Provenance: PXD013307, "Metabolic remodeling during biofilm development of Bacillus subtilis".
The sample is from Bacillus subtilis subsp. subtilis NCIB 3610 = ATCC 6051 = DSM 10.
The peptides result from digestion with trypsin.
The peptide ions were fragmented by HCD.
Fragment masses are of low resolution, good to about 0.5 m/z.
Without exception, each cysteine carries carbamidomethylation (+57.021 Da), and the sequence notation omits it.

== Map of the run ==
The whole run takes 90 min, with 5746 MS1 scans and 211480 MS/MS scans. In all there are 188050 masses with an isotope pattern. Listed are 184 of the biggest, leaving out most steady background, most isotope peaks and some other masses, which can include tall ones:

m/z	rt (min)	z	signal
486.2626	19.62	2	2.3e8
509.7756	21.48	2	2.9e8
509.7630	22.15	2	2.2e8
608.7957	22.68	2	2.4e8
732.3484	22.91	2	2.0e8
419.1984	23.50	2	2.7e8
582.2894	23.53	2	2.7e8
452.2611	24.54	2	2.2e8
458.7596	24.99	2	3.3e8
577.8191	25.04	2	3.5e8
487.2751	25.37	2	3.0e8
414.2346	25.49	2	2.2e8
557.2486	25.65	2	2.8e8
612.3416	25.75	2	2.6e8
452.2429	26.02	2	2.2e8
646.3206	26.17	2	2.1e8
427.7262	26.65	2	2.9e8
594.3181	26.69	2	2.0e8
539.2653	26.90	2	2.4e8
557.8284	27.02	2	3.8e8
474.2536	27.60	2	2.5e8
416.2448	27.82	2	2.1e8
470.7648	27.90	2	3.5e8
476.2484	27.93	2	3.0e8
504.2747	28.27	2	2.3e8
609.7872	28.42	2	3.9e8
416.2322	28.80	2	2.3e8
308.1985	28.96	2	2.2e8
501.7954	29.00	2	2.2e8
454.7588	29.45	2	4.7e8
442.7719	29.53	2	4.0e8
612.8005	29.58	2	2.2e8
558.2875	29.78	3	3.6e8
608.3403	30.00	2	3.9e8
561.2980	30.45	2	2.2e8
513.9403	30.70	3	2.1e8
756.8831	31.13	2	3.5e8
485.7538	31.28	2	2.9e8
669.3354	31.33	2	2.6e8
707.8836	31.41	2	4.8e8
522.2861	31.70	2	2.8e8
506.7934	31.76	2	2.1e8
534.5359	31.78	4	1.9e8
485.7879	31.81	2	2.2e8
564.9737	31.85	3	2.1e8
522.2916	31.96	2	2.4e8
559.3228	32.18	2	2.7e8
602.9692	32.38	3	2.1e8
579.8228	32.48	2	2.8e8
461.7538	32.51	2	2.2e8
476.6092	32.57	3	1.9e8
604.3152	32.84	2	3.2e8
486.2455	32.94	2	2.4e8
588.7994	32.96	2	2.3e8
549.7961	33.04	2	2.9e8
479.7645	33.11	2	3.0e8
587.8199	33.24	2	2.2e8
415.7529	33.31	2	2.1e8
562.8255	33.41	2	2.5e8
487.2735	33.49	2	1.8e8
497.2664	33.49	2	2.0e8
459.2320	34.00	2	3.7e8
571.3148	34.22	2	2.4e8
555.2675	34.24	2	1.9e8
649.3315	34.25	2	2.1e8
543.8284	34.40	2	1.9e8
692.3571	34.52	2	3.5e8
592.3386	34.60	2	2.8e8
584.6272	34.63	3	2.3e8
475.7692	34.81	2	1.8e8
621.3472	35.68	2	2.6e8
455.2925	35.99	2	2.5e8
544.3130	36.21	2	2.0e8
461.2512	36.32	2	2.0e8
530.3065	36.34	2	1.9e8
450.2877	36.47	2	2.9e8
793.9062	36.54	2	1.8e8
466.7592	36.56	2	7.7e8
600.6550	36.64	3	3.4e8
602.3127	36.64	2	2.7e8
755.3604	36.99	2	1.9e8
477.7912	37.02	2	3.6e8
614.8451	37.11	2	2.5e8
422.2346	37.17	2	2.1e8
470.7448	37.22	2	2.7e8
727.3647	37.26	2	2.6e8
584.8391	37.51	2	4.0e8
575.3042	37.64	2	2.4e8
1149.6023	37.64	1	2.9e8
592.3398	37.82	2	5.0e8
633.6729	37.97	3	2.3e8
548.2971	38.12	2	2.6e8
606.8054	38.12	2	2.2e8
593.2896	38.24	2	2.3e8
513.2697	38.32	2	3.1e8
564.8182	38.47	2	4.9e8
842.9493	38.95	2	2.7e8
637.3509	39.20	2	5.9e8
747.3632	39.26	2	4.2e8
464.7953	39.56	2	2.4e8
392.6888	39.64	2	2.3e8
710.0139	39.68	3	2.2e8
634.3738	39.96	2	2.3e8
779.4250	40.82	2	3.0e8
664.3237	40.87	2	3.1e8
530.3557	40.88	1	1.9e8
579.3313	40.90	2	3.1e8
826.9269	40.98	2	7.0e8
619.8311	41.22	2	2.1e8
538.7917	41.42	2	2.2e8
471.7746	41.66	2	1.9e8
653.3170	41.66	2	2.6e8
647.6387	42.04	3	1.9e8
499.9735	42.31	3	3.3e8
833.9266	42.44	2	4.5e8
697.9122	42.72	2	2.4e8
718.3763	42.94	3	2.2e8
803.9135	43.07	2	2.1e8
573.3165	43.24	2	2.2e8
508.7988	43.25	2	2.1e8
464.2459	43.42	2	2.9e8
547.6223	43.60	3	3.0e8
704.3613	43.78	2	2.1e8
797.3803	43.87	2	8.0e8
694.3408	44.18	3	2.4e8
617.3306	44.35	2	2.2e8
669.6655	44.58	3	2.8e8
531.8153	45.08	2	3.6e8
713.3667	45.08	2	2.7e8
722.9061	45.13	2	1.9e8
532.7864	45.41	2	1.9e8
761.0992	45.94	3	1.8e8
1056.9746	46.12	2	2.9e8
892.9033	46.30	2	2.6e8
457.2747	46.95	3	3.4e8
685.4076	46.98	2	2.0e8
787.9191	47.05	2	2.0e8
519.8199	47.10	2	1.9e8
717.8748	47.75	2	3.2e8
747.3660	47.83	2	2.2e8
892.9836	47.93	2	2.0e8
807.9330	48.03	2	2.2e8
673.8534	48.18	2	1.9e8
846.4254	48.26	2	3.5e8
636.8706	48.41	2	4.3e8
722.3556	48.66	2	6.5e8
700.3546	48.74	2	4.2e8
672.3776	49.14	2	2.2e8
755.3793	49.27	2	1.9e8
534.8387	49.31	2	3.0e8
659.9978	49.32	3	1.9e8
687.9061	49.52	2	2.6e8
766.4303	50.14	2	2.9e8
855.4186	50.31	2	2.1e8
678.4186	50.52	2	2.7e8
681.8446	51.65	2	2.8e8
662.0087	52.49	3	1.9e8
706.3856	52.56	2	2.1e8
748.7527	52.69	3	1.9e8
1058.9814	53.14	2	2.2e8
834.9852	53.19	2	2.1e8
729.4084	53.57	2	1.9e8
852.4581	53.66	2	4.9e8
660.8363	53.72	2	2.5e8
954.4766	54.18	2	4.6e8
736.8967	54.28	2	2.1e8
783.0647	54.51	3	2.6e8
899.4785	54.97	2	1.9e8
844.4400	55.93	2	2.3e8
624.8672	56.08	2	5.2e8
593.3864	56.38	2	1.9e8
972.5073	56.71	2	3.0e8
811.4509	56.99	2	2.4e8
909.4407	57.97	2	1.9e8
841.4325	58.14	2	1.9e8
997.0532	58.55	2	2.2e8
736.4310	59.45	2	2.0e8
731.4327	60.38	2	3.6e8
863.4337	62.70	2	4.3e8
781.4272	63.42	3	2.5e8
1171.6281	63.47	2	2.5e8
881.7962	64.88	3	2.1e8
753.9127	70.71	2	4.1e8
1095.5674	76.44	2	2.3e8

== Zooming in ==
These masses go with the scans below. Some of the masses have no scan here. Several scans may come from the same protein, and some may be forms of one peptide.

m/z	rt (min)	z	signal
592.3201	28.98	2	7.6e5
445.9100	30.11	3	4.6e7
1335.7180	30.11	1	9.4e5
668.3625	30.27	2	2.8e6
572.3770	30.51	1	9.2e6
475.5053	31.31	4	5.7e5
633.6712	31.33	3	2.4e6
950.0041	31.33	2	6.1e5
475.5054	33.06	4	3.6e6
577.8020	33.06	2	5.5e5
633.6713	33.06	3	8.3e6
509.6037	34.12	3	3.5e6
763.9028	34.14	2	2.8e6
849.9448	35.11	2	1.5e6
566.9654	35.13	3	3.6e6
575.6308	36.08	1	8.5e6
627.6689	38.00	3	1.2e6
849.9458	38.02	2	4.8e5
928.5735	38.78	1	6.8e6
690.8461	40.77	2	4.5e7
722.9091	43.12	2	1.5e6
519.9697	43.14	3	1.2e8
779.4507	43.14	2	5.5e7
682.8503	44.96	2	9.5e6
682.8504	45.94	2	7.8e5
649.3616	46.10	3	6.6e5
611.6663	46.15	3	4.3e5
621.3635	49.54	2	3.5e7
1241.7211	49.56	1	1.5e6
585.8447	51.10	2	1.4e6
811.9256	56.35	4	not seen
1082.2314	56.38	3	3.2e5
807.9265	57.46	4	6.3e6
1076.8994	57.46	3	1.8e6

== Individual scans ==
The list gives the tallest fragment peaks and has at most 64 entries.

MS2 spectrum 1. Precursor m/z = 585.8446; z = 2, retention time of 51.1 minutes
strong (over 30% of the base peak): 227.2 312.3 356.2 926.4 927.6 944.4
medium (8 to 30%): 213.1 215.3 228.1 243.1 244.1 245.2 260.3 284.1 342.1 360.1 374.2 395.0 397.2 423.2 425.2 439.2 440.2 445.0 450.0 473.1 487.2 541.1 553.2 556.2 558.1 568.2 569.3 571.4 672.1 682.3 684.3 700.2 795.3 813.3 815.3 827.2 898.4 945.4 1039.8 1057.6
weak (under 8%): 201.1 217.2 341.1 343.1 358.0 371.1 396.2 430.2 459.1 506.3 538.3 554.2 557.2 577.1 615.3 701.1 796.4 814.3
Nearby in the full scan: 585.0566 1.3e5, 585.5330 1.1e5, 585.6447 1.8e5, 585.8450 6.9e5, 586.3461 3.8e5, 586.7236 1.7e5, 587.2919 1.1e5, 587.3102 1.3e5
Proposed peptides:
1. ILEMKPDVIL (0.99)
Source protein: Iron-uptake system-binding protein (feuA, P40409)
Ion assignments: 227.2 is b2, 245.2 is y2, 356.2 is b3, 487.2 is b4, 538.3 is y5-H2O, 556.2 is y5, 557.2 is y5 isotope, 615.3 is b5, 684.3 is y6, 815.3 is y7, 926.4 is b8, 927.6 is b8 isotope, 944.4 is y8, 945.4 is y8 isotope, 1057.6 is y9

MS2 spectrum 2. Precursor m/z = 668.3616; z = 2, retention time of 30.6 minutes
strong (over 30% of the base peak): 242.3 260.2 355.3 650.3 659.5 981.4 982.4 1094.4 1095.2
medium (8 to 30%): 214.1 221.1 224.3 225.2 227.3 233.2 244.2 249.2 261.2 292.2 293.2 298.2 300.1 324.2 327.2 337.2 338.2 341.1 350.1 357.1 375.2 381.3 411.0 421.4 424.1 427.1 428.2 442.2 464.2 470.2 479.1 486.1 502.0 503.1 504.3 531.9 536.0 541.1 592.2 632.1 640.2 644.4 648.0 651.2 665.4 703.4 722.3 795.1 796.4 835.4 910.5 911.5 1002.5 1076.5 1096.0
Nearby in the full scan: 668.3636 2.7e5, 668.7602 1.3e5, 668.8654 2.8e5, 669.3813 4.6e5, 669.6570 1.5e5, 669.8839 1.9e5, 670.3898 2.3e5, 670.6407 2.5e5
Proposed peptides:
1. KIIADYEQDLK (0.99)
Source protein: Iron-uptake system-binding protein (feuA, P40409)
Ion assignments: 214.1 is a2, 242.3 is b2, 260.2 is y2, 327.2 is a3, 337.2 is b3-H2O, 338.2 is b3-NH3, 355.3 is b3, 375.2 is y3, 503.1 is y4, 659.5 is parent-H2O(2+), 910.5 is y7, 981.4 is y8, 982.4 is y8 isotope, 1076.5 is b9, 1094.4 is y9, 1095.2 is y9 isotope

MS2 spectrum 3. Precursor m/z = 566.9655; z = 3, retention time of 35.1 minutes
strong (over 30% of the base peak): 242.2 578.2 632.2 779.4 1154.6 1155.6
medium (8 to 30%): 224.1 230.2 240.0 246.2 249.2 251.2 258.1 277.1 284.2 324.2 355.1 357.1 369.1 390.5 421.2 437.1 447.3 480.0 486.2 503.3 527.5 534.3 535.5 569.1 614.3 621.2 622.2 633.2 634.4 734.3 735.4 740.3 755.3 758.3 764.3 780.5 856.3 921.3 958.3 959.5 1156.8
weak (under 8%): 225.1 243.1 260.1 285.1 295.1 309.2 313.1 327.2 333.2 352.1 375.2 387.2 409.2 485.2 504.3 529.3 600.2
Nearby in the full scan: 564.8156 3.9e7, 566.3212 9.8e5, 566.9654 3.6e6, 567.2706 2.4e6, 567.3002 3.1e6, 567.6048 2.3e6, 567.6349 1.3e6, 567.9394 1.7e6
Proposed peptides:
1. TAGTTIPVSHISSNWK (0.99)
Source protein: Iron-uptake system-binding protein (feuA, P40409)
Ion assignments: 224.1 is y3(2+), 230.2 is b3, 313.1 is b4-H2O, 333.2 is y2, 447.3 is y3, 480.0 is y8(2+), 529.3 is y9(2+), 534.3 is y4, 578.2 is y10(2+), 614.3 is a7, 621.2 is y5, 622.2 is y5 isotope, 734.3 is y6, 764.3 is y14(2+), 958.3 is y8, 1154.6 is y10

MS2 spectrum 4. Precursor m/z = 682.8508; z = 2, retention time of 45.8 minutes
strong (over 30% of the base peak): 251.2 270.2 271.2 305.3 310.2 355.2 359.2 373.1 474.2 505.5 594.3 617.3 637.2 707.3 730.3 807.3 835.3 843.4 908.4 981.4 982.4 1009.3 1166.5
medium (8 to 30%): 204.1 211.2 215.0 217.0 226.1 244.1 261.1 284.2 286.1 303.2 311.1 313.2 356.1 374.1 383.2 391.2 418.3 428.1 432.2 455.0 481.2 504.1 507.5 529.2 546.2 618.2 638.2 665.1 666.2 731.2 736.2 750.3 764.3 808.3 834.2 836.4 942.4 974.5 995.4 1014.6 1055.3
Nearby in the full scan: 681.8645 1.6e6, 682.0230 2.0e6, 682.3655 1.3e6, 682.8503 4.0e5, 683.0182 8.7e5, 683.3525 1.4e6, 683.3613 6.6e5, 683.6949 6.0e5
Proposed peptides:
1. ENM[Oxidation]MLLAQLTGK (0.99)
Source protein: Iron-uptake system-binding protein (feuA, P40409)
Ion assignments: 204.1 is y2, 226.1 is b2-H2O, 244.1 is b2, 305.3 is y3, 373.1 is b3-H2O, 391.2 is b3, 418.3 is y4, 504.1 is b4-H2O, 529.2 is y5-NH3, 546.2 is y5, 617.3 is y6, 730.3 is y7, 843.4 is y8, 974.5 is y9

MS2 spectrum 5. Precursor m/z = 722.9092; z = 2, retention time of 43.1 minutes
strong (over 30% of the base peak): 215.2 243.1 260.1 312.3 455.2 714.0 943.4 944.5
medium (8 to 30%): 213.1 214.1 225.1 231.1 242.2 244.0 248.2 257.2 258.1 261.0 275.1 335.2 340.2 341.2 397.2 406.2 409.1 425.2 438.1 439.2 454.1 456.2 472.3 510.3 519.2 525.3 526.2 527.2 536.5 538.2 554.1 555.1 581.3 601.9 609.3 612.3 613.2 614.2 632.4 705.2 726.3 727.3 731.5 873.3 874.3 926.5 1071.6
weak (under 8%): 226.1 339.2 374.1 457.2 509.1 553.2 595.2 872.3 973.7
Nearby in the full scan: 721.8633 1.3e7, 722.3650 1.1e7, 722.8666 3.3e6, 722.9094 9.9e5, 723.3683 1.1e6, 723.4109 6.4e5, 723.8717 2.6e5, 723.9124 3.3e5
Proposed peptides:
1. LEMKPDVILASTK (0.99)
Source protein: Iron-uptake system-binding protein (feuA, P40409)
Ion assignments: 215.2 is a2, 225.1 is b2-H2O, 231.1 is y2-NH3, 243.1 is b2, 248.2 is y2, 335.2 is y3, 374.1 is b3, 406.2 is y4, 472.3 is y9(2+), 519.2 is y5, 536.5 is y10(2+), 581.3 is b5-H2O, 601.9 is y11(2+), 632.4 is y6, 714.0 is parent-H2O(2+), 731.5 is y7, 926.5 is b8, 943.4 is y9, 944.5 is y9 isotope, 1071.6 is y10

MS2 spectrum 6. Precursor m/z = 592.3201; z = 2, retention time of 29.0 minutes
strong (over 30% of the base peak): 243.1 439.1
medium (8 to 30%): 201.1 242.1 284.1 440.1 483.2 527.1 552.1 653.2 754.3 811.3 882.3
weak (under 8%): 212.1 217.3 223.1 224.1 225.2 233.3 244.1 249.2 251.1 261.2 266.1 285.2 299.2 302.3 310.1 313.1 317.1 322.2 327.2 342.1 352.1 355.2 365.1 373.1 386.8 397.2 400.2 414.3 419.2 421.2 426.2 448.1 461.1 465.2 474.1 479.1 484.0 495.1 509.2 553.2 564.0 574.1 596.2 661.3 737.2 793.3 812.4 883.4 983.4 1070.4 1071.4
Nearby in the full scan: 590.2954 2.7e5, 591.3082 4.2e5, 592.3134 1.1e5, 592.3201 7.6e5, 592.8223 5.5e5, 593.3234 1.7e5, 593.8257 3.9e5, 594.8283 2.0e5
Proposed peptides:
1. ISTAGTTIPVSH (0.99)
Source protein: Iron-uptake system-binding protein (feuA, P40409)
Ion assignments: 201.1 is b2, 243.1 is y2, 284.1 is b3-H2O, 342.1 is y3, 373.1 is b4, 421.2 is y4-H2O, 439.1 is y4, 440.1 is y4 isotope, 483.2 is y10-H2O(2+), 552.1 is y5, 653.2 is y6, 754.3 is y7, 793.3 is y8-H2O, 811.3 is y8, 812.4 is y8 isotope, 882.3 is y9, 883.4 is y9 isotope, 983.4 is y10, 1070.4 is y11, 1071.4 is y11 isotope

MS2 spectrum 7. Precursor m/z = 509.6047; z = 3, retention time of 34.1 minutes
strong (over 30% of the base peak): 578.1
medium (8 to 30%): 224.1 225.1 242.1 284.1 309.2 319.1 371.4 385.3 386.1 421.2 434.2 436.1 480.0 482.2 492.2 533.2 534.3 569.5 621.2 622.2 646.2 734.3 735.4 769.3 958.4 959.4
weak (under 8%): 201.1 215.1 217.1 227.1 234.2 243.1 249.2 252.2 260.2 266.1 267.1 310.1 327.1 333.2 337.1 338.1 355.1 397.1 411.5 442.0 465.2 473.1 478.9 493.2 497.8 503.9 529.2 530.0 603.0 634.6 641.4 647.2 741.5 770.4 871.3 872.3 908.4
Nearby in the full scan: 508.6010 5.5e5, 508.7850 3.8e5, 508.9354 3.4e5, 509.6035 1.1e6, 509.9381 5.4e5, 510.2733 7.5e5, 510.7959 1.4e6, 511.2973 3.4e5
Against scan 3, this peptide measures about 172.08 Da lighter. The peaks in common include scan 3's y2, y3(2+), y5, y6, y8, y8(2+), y9(2+) and y10(2+).
Proposed peptides:
1. GTTIPVSHISSNWK (0.99)
Source protein: Iron-uptake system-binding protein (feuA, P40409)
Ion assignments: 224.1 is y3(2+), 242.1 is b3-H2O, 260.2 is b3, 333.2 is y2, 355.1 is b4-H2O, 436.1 is y7(2+), 480.0 is y8(2+), 529.2 is y9(2+), 578.1 is y10(2+), 621.2 is y5, 622.2 is y5 isotope, 734.3 is y6, 871.3 is y7, 958.4 is y8

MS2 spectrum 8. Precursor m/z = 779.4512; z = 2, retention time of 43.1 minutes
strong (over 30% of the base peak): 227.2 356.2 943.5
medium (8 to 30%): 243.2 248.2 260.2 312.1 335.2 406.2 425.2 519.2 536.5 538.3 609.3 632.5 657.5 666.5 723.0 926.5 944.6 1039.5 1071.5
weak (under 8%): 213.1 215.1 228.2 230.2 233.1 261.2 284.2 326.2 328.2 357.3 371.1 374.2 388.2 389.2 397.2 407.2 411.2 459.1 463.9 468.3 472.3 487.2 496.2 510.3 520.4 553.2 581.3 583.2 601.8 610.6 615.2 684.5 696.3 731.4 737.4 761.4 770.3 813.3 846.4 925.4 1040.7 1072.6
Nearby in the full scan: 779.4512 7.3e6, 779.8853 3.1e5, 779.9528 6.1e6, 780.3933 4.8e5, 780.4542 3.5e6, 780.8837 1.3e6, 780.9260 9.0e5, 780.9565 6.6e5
Against scan 5, the neutral mass is about 113.08 Da heavier. The two peak together, so the shorter may have broken off the longer in the ion source. The peaks in common include that scan's y5, y6, y7, y9, y9(2+), y10, y10(2+) and y11(2+). Moved by the same mass: that scan's b2 to 356.2 (b3 here), b3 to 487.2 (b4 here), b8 to 1039.5 (b9 here).
Proposed peptides:
1. ILEMKPDVILASTK (0.99)
Source protein: Iron-uptake system-binding protein (feuA, P40409)
Ion assignments: 227.2 is b2, 230.2 is y2-H2O, 248.2 is y2, 328.2 is a3, 335.2 is y3, 356.2 is b3, 357.3 is b3 isotope, 388.2 is y4-H2O, 389.2 is y4-NH3, 406.2 is y4, 407.2 is y4 isotope, 472.3 is y9(2+), 487.2 is b4, 519.2 is y5, 520.4 is y5 isotope, 536.5 is y10(2+), 601.8 is y11(2+), 632.5 is y6, 657.5 is y12-H2O(2+), 666.5 is y12(2+), 723.0 is y13(2+), 731.4 is y7, 846.4 is y8, 926.5 is b8, 943.5 is y9, 944.6 is y9 isotope, 1039.5 is b9, 1071.5 is y10, 1072.6 is y10 isotope

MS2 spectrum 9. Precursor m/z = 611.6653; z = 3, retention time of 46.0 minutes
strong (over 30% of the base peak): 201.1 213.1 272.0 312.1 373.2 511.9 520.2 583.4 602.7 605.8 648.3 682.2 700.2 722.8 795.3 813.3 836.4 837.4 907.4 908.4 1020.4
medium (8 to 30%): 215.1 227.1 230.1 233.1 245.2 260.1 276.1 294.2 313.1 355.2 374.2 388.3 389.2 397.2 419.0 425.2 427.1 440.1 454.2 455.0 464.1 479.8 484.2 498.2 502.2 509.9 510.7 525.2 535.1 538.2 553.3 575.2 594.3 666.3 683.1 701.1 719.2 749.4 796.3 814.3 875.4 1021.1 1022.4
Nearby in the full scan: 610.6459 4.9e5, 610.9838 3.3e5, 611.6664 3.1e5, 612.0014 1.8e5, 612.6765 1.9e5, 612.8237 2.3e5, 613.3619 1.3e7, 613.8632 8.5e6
Proposed peptides:
1. EMKPDVILASTKFPEK (0.99)
Source protein: Iron-uptake system-binding protein (feuA, P40409)
Ion assignments: 276.1 is y2, 373.2 is y3, 374.2 is y3 isotope, 454.2 is y8(2+), 520.2 is y4, 525.2 is y14(3+), 605.8 is parent-H2O(3+), 648.3 is y5, 700.2 is b6, 701.1 is b6 isotope, 722.8 is y13(2+), 749.4 is y6, 813.3 is b7, 814.3 is b7 isotope, 836.4 is y7, 837.4 is y7 isotope, 907.4 is y8, 908.4 is y8 isotope, 1020.4 is y9

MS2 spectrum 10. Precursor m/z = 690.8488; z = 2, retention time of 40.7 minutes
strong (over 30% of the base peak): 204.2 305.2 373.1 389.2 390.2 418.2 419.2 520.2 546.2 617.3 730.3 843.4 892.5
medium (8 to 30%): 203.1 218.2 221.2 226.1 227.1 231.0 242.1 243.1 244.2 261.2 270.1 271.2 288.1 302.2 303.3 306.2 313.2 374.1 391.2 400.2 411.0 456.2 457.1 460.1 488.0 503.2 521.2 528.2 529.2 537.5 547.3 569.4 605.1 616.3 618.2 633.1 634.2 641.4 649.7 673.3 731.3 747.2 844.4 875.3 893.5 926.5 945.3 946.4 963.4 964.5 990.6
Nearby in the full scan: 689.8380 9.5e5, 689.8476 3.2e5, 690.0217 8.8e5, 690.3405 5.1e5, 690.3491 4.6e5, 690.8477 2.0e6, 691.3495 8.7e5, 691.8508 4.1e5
Relative to scan 4, this peptide measures about 16.00 Da heavier. Recurring here: that scan's b2, y2, y3, y4, y5, y6, y7 and y8. Moved by the same mass: that scan's y9 to 990.6.
Proposed peptides:
1. ENM[Oxidation]M[Oxidation]LLAQLTGK (0.99)
Source protein: Iron-uptake system-binding protein (feuA, P40409)
Ion assignments: 204.2 is y2, 226.1 is b2-H2O, 244.2 is b2, 305.2 is y3, 373.1 is b3-H2O, 400.2 is y4-H2O, 418.2 is y4, 520.2 is b4-H2O, 529.2 is y5-NH3, 546.2 is y5, 547.3 is y5 isotope, 569.4 is y10(2+), 617.3 is y6, 618.2 is y6 isotope, 633.1 is b5-H2O, 730.3 is y7, 731.3 is y7 isotope, 747.2 is b6-NH3, 843.4 is y8, 844.4 is y8 isotope, 945.3 is b8-H2O, 946.4 is b8-NH3, 963.4 is b8, 990.6 is y9

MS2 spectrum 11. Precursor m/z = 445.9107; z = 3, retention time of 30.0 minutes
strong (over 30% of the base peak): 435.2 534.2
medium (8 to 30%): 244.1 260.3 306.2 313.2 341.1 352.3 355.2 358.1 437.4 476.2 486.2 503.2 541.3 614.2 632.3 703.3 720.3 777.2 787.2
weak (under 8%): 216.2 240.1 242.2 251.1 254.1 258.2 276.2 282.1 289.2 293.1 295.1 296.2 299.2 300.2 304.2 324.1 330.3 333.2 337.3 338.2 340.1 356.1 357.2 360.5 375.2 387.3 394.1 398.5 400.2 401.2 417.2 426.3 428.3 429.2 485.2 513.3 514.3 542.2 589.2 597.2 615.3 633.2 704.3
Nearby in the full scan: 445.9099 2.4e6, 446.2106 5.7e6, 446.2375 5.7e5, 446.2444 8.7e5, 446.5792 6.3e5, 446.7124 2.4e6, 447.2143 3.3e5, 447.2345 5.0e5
Same neutral mass as scan 2, at another charge. The peaks in common include that scan's b3, y2, y3 and y4.
Proposed peptides:
1. KIIADYEQDLK (0.99)
Source protein: Iron-uptake system-binding protein (feuA, P40409)
Ion assignments: 260.3 is y2, 338.2 is b3-NH3, 355.2 is b3, 356.1 is b3 isotope, 358.1 is y3-NH3, 375.2 is y3, 417.2 is b7(2+), 426.3 is b4, 485.2 is y4-H2O, 486.2 is y4-NH3, 503.2 is y4, 541.3 is b5, 542.2 is b5 isotope, 632.3 is y5, 633.2 is y5 isotope

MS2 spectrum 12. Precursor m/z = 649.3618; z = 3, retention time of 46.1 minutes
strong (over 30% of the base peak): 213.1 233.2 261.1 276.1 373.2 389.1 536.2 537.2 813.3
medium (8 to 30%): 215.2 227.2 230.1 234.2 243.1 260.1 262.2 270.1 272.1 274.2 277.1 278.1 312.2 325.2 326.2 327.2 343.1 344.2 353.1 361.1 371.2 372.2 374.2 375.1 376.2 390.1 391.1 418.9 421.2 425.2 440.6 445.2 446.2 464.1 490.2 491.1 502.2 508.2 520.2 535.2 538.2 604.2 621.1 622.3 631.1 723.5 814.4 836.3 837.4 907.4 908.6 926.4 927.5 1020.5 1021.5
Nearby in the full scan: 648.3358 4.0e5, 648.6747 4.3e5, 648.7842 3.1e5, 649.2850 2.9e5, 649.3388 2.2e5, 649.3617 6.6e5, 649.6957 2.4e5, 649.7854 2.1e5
Relative to scan 9, the neutral mass is about 113.09 Da heavier. Recurring here: scan 9's y2, y3, y8 and y9. Moved by the same mass: that scan's b6 to 813.3 (b7 here), b7 to 926.4 (b8 here).
Proposed peptides:
1. LEMKPDVILASTKFPEK (0.99)
Source protein: Iron-uptake system-binding protein (feuA, P40409)
Ion assignments: 243.1 is b2, 261.1 is y4(2+), 276.1 is y2, 373.2 is y3, 418.9 is y7(2+), 502.2 is b4 or y4-H2O, 520.2 is y4 or b9(2+), 813.3 is b7, 836.3 is y7 or b15(2+), 907.4 is y8, 926.4 is b8, 1020.5 is y9

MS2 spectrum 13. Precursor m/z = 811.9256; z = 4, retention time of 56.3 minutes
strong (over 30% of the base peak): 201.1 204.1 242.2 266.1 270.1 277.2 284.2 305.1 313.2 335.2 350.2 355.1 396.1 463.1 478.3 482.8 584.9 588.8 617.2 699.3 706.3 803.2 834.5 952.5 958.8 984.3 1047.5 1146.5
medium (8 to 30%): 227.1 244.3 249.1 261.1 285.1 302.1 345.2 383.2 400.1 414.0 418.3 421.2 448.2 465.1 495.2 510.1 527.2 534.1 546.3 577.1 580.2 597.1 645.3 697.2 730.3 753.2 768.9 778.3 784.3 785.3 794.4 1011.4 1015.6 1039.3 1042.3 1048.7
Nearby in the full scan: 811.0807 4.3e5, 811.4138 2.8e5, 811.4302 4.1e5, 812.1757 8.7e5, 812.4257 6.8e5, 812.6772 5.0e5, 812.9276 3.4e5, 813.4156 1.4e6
Proposed peptides:
1. ISTAGTTIPVSHISSNWKENMM[Oxidation]LLAQLTGK (0.50)
2. ISTAGTTIPVSHISSNWKENM[Oxidation]MLLAQLTGK (0.40)
Same sequence; the site is what is uncertain.
Source protein: Iron-uptake system-binding protein (feuA, P40409)
Ion assignments for the first candidate: 201.1 is b2, 204.1 is y2, 302.1 is b3, 305.1 is y3, 345.2 is a4, 355.1 is b4-H2O, 400.1 is y4-H2O, 418.3 is y4, 546.3 is y5, 617.2 is y6, 730.3 is y7, 768.9 is y20(3+), 784.3 is b16(2+), 984.3 is y17(2+), 1015.6 is y28(3+)

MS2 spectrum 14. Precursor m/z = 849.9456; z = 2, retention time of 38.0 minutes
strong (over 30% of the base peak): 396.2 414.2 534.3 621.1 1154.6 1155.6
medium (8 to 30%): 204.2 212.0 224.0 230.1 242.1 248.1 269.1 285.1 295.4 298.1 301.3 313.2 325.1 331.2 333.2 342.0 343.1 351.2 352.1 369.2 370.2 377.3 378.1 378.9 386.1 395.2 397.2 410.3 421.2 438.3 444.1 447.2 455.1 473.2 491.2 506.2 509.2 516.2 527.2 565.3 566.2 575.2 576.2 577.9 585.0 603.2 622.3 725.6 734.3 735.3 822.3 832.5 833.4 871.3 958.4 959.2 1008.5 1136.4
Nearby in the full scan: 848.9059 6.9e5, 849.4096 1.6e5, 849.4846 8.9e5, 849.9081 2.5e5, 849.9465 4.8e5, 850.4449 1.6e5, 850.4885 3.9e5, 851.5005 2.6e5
The same neutral mass as scan 3, in a different charge state, but 3 min later. Recurring here: scan 3's y2, y3, y4, y5, y6, y8, y10 and y10(2+).
Proposed peptides:
1. TAGTTIPVSHISSNWK (0.99)
Source protein: Iron-uptake system-binding protein (feuA, P40409)
Ion assignments: 212.0 is b3-H2O, 230.1 is b3, 333.2 is y2, 414.2 is b5-H2O, 447.2 is y3, 516.2 is y4-H2O, 527.2 is b6-H2O, 534.3 is y4, 577.9 is y10(2+), 603.2 is y5-H2O, 621.1 is y5, 622.3 is y5 isotope, 734.3 is y6, 871.3 is y7, 958.4 is y8, 959.2 is y8 isotope, 1154.6 is y10, 1155.6 is y10 isotope

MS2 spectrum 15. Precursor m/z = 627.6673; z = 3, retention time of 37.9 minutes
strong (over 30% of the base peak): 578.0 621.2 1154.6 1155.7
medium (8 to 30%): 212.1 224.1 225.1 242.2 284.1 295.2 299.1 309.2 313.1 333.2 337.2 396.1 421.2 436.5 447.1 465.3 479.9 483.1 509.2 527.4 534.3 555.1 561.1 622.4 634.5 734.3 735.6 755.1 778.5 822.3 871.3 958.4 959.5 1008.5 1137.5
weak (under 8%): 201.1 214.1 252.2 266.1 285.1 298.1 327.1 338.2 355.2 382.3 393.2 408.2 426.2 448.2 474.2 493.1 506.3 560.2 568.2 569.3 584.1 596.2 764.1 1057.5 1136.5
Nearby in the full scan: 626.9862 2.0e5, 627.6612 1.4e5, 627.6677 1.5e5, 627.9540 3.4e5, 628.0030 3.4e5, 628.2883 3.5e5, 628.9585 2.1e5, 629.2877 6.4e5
Against scan 14, the neutral mass is about 182.10 Da heavier. The two peak together, so the shorter may have broken off the longer in the ion source. Recurring here: scan 14's y3, y4, y5, y6, y7, y8, y10 and y10(2+).
Proposed peptides:
1. IST[Dehydrated]AGTTIPVSHISSNWK (0.70)
2. IS[Dehydrated]TAGTTIPVSHISSNWK (0.15)
3. something else (0.15)
Same sequence; the site is what is uncertain.
Source protein: Iron-uptake system-binding protein (feuA, P40409)
Ion assignments for the first candidate: 201.1 is b2, 224.1 is y3(2+), 266.1 is b3-H2O, 284.1 is b3, 327.1 is a4, 333.2 is y2, 337.2 is b4-H2O, 355.2 is b4, 447.1 is y3, 448.2 is y3 isotope, 479.9 is y8(2+), 534.3 is y4, 561.1 is y16(3+), 578.0 is y10(2+), 596.2 is b7-H2O, 621.2 is y5, 634.5 is y11(2+), 734.3 is y6, 735.6 is y13(2+), 764.1 is y14(2+), 871.3 is y7, 958.4 is y8, 959.5 is y8 isotope, 1057.5 is y9, 1136.5 is y10-H2O, 1137.5 is y10-NH3, 1154.6 is y10, 1155.7 is y10 isotope

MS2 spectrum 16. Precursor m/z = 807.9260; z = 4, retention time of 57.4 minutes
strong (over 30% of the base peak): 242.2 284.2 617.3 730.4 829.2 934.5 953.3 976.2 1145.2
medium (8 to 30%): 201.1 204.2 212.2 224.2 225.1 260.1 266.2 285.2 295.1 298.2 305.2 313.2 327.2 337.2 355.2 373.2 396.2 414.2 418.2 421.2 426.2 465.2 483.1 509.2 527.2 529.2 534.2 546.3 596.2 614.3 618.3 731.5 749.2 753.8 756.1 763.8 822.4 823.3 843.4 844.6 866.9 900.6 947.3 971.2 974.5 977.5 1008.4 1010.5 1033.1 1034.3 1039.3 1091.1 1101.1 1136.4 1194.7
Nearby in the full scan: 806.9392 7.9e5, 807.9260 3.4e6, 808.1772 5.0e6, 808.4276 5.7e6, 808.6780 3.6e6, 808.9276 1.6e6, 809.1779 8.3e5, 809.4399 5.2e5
Compared with scan 10, the neutral mass is about 1847.99 Da heavier. The peaks in common include scan 10's y2, y3, y4, y5, y6, y7 and y8.
Proposed peptides:
1. ISTAGTTIPVSHISSNWKENMMLLAQLTGK (0.99)
Source protein: Iron-uptake system-binding protein (feuA, P40409)
Ion assignments: 201.1 is b2, 204.2 is y2, 284.2 is b3-H2O, 305.2 is y3, 373.2 is b4, 418.2 is y4, 529.2 is y5-NH3, 546.3 is y5, 614.3 is b7-H2O, 617.3 is y6, 618.3 is y6 isotope, 730.4 is y7, 731.5 is y7 isotope, 829.2 is y22(3+), 843.4 is y8, 844.6 is y8 isotope, 974.5 is y9, 976.2 is y17(2+), 1010.5 is b11-H2O or y28(3+), 1101.1 is y19(2+)

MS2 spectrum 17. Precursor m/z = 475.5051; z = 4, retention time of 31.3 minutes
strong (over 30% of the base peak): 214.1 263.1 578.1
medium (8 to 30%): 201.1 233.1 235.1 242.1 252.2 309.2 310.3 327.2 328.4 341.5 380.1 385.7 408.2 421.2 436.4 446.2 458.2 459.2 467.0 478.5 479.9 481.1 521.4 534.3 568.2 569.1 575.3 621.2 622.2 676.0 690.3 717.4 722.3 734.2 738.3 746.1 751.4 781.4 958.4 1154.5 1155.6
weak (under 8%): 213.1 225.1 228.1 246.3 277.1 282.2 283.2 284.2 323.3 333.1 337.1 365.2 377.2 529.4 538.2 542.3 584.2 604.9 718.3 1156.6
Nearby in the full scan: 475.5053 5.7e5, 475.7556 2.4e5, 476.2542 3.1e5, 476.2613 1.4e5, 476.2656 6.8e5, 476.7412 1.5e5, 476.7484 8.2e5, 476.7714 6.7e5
Against scan 14, this peptide measures about 200.11 Da heavier. The peaks in common include that scan's y2, y4, y5, y6, y8, y10 and y10(2+).
Proposed peptides:
1. ISTAGTTIPVSHISSNWK (0.99)
Source protein: Iron-uptake system-binding protein (feuA, P40409)
Ion assignments: 201.1 is b2, 333.1 is y2, 385.7 is y10(3+), 436.4 is y7(2+), 479.9 is y8(2+), 529.4 is y9(2+), 534.3 is y4, 578.1 is y10(2+), 621.2 is y5, 622.2 is y5 isotope, 717.4 is a8 or y6-NH3, 734.2 is y6, 958.4 is y8, 1154.5 is y10, 1155.6 is y10 isotope

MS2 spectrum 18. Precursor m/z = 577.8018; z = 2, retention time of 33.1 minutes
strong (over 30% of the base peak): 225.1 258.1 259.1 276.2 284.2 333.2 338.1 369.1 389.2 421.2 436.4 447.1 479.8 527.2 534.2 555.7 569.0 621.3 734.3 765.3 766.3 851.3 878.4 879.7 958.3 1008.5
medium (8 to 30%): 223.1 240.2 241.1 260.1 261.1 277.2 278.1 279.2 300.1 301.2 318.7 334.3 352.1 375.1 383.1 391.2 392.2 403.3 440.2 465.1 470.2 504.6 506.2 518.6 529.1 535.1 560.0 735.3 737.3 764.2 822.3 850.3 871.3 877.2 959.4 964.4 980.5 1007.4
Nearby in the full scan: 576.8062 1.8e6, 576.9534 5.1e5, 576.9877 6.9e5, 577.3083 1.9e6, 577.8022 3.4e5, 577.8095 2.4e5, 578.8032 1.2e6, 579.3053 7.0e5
Against scan 7, the neutral mass is about 372.20 Da lighter. Recurring here: that scan's y2, y5, y6, y7, y7(2+), y8 and y8(2+).
Proposed peptides:
1. PVSHISSNWK (0.99)
Source protein: Iron-uptake system-binding protein (feuA, P40409)
Ion assignments: 284.2 is b3, 333.2 is y2, 421.2 is b4, 436.4 is y7(2+), 447.1 is y3, 479.8 is y8(2+), 534.2 is y4, 535.1 is y4 isotope, 569.0 is parent-H2O(2+), 621.3 is y5, 734.3 is y6, 735.3 is y6 isotope, 822.3 is b8, 871.3 is y7, 958.3 is y8, 959.4 is y8 isotope, 980.5 is a9, 1008.5 is b9

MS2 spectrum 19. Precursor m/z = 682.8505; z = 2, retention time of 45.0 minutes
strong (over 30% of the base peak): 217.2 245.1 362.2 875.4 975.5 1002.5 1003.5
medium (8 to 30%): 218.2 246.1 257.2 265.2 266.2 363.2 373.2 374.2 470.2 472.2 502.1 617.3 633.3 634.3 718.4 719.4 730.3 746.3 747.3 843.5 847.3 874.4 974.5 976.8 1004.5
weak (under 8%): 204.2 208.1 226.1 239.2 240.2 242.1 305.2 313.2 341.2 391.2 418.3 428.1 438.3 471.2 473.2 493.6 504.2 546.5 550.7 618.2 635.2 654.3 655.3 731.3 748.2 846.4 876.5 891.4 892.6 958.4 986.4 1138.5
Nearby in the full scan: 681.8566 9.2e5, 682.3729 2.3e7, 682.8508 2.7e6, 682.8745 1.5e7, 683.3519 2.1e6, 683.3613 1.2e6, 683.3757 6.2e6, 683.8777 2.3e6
The same precursor as scan 4. Recurring here: scan 4's b3, y2, y3, y4, y6, y8 and y9.
Proposed peptides:
1. ENM[Oxidation]MLLAQLTGK (0.90)
Source protein: Iron-uptake system-binding protein (feuA, P40409)
Ion assignments: 204.2 is y2, 226.1 is b2-H2O, 305.2 is y3, 373.2 is b3-H2O, 391.2 is b3, 418.3 is y4, 504.2 is b4-H2O, 617.3 is y6, 730.3 is y7 or b6-H2O, 843.5 is y8, 974.5 is y9

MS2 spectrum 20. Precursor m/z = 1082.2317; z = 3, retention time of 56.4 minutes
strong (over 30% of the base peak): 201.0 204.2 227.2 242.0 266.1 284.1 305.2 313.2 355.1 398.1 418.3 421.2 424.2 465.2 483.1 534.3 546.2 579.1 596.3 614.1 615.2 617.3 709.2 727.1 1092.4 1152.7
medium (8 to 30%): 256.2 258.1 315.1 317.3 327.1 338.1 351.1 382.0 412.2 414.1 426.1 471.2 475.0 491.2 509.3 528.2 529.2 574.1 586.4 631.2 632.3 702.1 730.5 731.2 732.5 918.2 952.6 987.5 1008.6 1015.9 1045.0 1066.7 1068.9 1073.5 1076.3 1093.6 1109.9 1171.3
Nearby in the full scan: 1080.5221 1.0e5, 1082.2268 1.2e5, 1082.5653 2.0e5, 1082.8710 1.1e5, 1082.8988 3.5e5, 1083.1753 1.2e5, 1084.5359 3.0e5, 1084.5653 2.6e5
Proposed peptides:
1. ISTAGTTIPVSHISSNWKENM[Oxidation]MLLAQLTGK (0.45)
2. ISTAGTTIPVSHISSNWKENMM[Oxidation]LLAQLTGK (0.45)
Same sequence; the site is what is uncertain.
Source protein: Iron-uptake system-binding protein (feuA, P40409)
Ion assignments for the first candidate: 201.0 is b2, 204.2 is y2, 284.1 is b3-H2O, 305.2 is y3, 412.2 is b5-H2O, 418.3 is y4, 546.2 is y5, 617.3 is y6, 727.1 is b15(2+), 730.5 is y7, 1076.3 is parent-H2O(3+), 1152.7 is y20(2+)

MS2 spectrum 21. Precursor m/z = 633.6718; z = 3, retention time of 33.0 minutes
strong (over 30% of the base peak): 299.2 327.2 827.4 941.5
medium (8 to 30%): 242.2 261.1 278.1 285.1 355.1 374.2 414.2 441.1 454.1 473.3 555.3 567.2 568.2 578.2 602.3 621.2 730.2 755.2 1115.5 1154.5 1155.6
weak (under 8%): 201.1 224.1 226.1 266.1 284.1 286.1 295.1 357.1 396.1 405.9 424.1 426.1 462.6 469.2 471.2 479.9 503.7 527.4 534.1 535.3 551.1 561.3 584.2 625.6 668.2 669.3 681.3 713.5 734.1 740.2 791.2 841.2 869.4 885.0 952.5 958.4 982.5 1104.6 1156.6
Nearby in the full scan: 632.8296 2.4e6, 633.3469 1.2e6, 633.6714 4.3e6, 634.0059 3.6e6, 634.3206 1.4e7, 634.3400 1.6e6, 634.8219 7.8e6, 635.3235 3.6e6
Same neutral mass as scan 17, in a different charge state, but 2 min later. Recurring here: scan 17's b2, y4, y5, y8, y10 and y10(2+).
Proposed peptides:
1. ISTAGTTIPVSHISSNWK (0.90)
Source protein: Iron-uptake system-binding protein (feuA, P40409)
Ion assignments: 201.1 is b2, 224.1 is y3(2+), 284.1 is b3-H2O, 355.1 is b4-H2O, 534.1 is y4, 567.2 is y16(3+), 578.2 is y10(2+), 621.2 is y5, 941.5 is b10, 958.4 is y8, 1154.5 is y10

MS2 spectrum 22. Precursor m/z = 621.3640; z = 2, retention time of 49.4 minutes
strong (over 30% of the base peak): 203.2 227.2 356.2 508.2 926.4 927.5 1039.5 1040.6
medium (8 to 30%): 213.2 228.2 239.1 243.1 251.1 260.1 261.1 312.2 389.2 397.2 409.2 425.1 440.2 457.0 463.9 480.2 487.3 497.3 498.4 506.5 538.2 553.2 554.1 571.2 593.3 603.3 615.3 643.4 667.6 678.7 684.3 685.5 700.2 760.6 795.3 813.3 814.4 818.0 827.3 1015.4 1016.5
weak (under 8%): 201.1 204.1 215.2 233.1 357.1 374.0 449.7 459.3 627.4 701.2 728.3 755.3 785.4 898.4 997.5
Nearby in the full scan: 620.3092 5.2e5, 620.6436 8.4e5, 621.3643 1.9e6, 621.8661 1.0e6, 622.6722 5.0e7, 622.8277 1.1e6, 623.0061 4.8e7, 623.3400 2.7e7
Compared with scan 1, this peptide measures about 71.04 Da heavier. Shared peaks include scan 1's b2, b3, b4, b5 and b8. Moved by the same mass: scan 1's y5 to 627.4 (y6 here), y8 to 1015.4 (y9 here).
Proposed peptides:
1. ILEMKPDVILA (0.99)
Source protein: Iron-uptake system-binding protein (feuA, P40409)
Ion assignments: 203.2 is y2, 227.2 is b2, 356.2 is b3, 357.1 is b3 isotope, 397.2 is y4-H2O, 459.3 is a4, 463.9 is b8(2+), 487.3 is b4, 508.2 is y9(2+), 615.3 is b5, 627.4 is y6, 827.3 is b7, 898.4 is a8, 926.4 is b8, 927.5 is b8 isotope, 997.5 is y9-H2O, 1015.4 is y9, 1016.5 is y9 isotope, 1039.5 is b9, 1040.6 is b9 isotope

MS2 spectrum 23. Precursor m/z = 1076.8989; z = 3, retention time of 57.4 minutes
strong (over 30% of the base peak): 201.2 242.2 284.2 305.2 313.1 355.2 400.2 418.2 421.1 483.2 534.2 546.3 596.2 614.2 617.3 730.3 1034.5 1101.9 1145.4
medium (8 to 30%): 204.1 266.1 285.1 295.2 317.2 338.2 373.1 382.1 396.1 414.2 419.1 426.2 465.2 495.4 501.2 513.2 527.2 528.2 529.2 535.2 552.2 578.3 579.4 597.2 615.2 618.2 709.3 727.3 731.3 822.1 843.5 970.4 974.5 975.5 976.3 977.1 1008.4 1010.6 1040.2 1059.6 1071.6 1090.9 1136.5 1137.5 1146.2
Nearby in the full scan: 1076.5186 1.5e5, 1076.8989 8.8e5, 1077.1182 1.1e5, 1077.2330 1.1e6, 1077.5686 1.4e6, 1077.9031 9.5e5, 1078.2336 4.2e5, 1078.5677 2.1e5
The same neutral mass as scan 16, at another charge and at about the same time. Recurring here: scan 16's y3, y4, y5, y6, y7, y8, y9 and y17(2+).
Proposed peptides:
1. ISTAGTTIPVSHISSNWKENMMLLAQLTGK (0.90)
Source protein: Iron-uptake system-binding protein (feuA, P40409)
Ion assignments: 201.2 is b2, 204.1 is y2, 284.2 is b3-H2O, 305.2 is y3, 355.2 is b4-H2O, 373.1 is b4, 418.2 is y4, 419.1 is y4 isotope, 513.2 is b6-H2O, 546.3 is y5, 614.2 is b7-H2O, 615.2 is b7-H2O isotope, 617.3 is y6, 618.2 is y6 isotope, 727.3 is b8-H2O or b15(2+), 730.3 is y7, 731.3 is y7 isotope, 843.5 is y8, 974.5 is y9, 975.5 is y9 isotope, 976.3 is y17(2+), 1010.6 is b11-H2O or y28(3+)

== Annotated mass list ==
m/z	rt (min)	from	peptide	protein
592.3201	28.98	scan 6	ISTAGTTIPVSH	feuA
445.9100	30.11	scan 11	KIIADYEQDLK	feuA
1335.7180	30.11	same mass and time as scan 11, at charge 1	KIIADYEQDLK	feuA
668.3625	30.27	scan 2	KIIADYEQDLK	feuA
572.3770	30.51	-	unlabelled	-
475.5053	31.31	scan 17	ISTAGTTIPVSHISSNWK	feuA
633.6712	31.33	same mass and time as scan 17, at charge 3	ISTAGTTIPVSHISSNWK	feuA
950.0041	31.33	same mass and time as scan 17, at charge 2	ISTAGTTIPVSHISSNWK	feuA
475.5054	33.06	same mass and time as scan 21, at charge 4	ISTAGTTIPVSHISSNWK	feuA
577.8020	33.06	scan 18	PVSHISSNWK	feuA
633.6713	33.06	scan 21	ISTAGTTIPVSHISSNWK	feuA
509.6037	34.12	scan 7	GTTIPVSHISSNWK	feuA
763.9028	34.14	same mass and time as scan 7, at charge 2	GTTIPVSHISSNWK	feuA
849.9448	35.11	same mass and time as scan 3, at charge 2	TAGTTIPVSHISSNWK	feuA
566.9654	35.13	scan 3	TAGTTIPVSHISSNWK	feuA
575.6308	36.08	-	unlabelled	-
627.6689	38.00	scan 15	IST[Dehydrated]AGTTIPVSHISSNWK (site uncertain)	feuA
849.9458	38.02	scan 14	TAGTTIPVSHISSNWK	feuA
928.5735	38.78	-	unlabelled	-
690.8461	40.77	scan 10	ENM[Oxidation]M[Oxidation]LLAQLTGK	feuA
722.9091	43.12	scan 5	LEMKPDVILASTK	feuA
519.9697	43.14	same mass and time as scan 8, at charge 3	ILEMKPDVILASTK	feuA
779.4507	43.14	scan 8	ILEMKPDVILASTK	feuA
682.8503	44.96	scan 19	ENM[Oxidation]MLLAQLTGK	feuA
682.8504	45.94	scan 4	ENM[Oxidation]MLLAQLTGK	feuA
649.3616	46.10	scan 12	LEMKPDVILASTKFPEK	feuA
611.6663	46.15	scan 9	EMKPDVILASTKFPEK	feuA
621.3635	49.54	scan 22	ILEMKPDVILA	feuA
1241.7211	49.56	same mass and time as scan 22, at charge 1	ILEMKPDVILA	feuA
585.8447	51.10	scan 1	ILEMKPDVIL	feuA
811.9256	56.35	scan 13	ISTAGTTIPVSHISSNWKENMM[Oxidation]LLAQLTGK (site uncertain)	feuA
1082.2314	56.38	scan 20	ISTAGTTIPVSHISSNWKENM[Oxidation]MLLAQLTGK (site uncertain)	feuA
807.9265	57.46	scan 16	ISTAGTTIPVSHISSNWKENMMLLAQLTGK	feuA
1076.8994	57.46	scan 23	ISTAGTTIPVSHISSNWKENMMLLAQLTGK	feuA

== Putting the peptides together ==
- Scans 1, 2, 3, 4, 5, 6, 7, 8, 9, 10, 11, 12, 13, 14, 15, 16, 17, 18, 19, 20, 21, 22 and 23: 14 peptides of Iron-uptake system-binding protein (feuA, P40409). These scans cover residues 111-128, 133-162 and 168-178 of its 317 residues.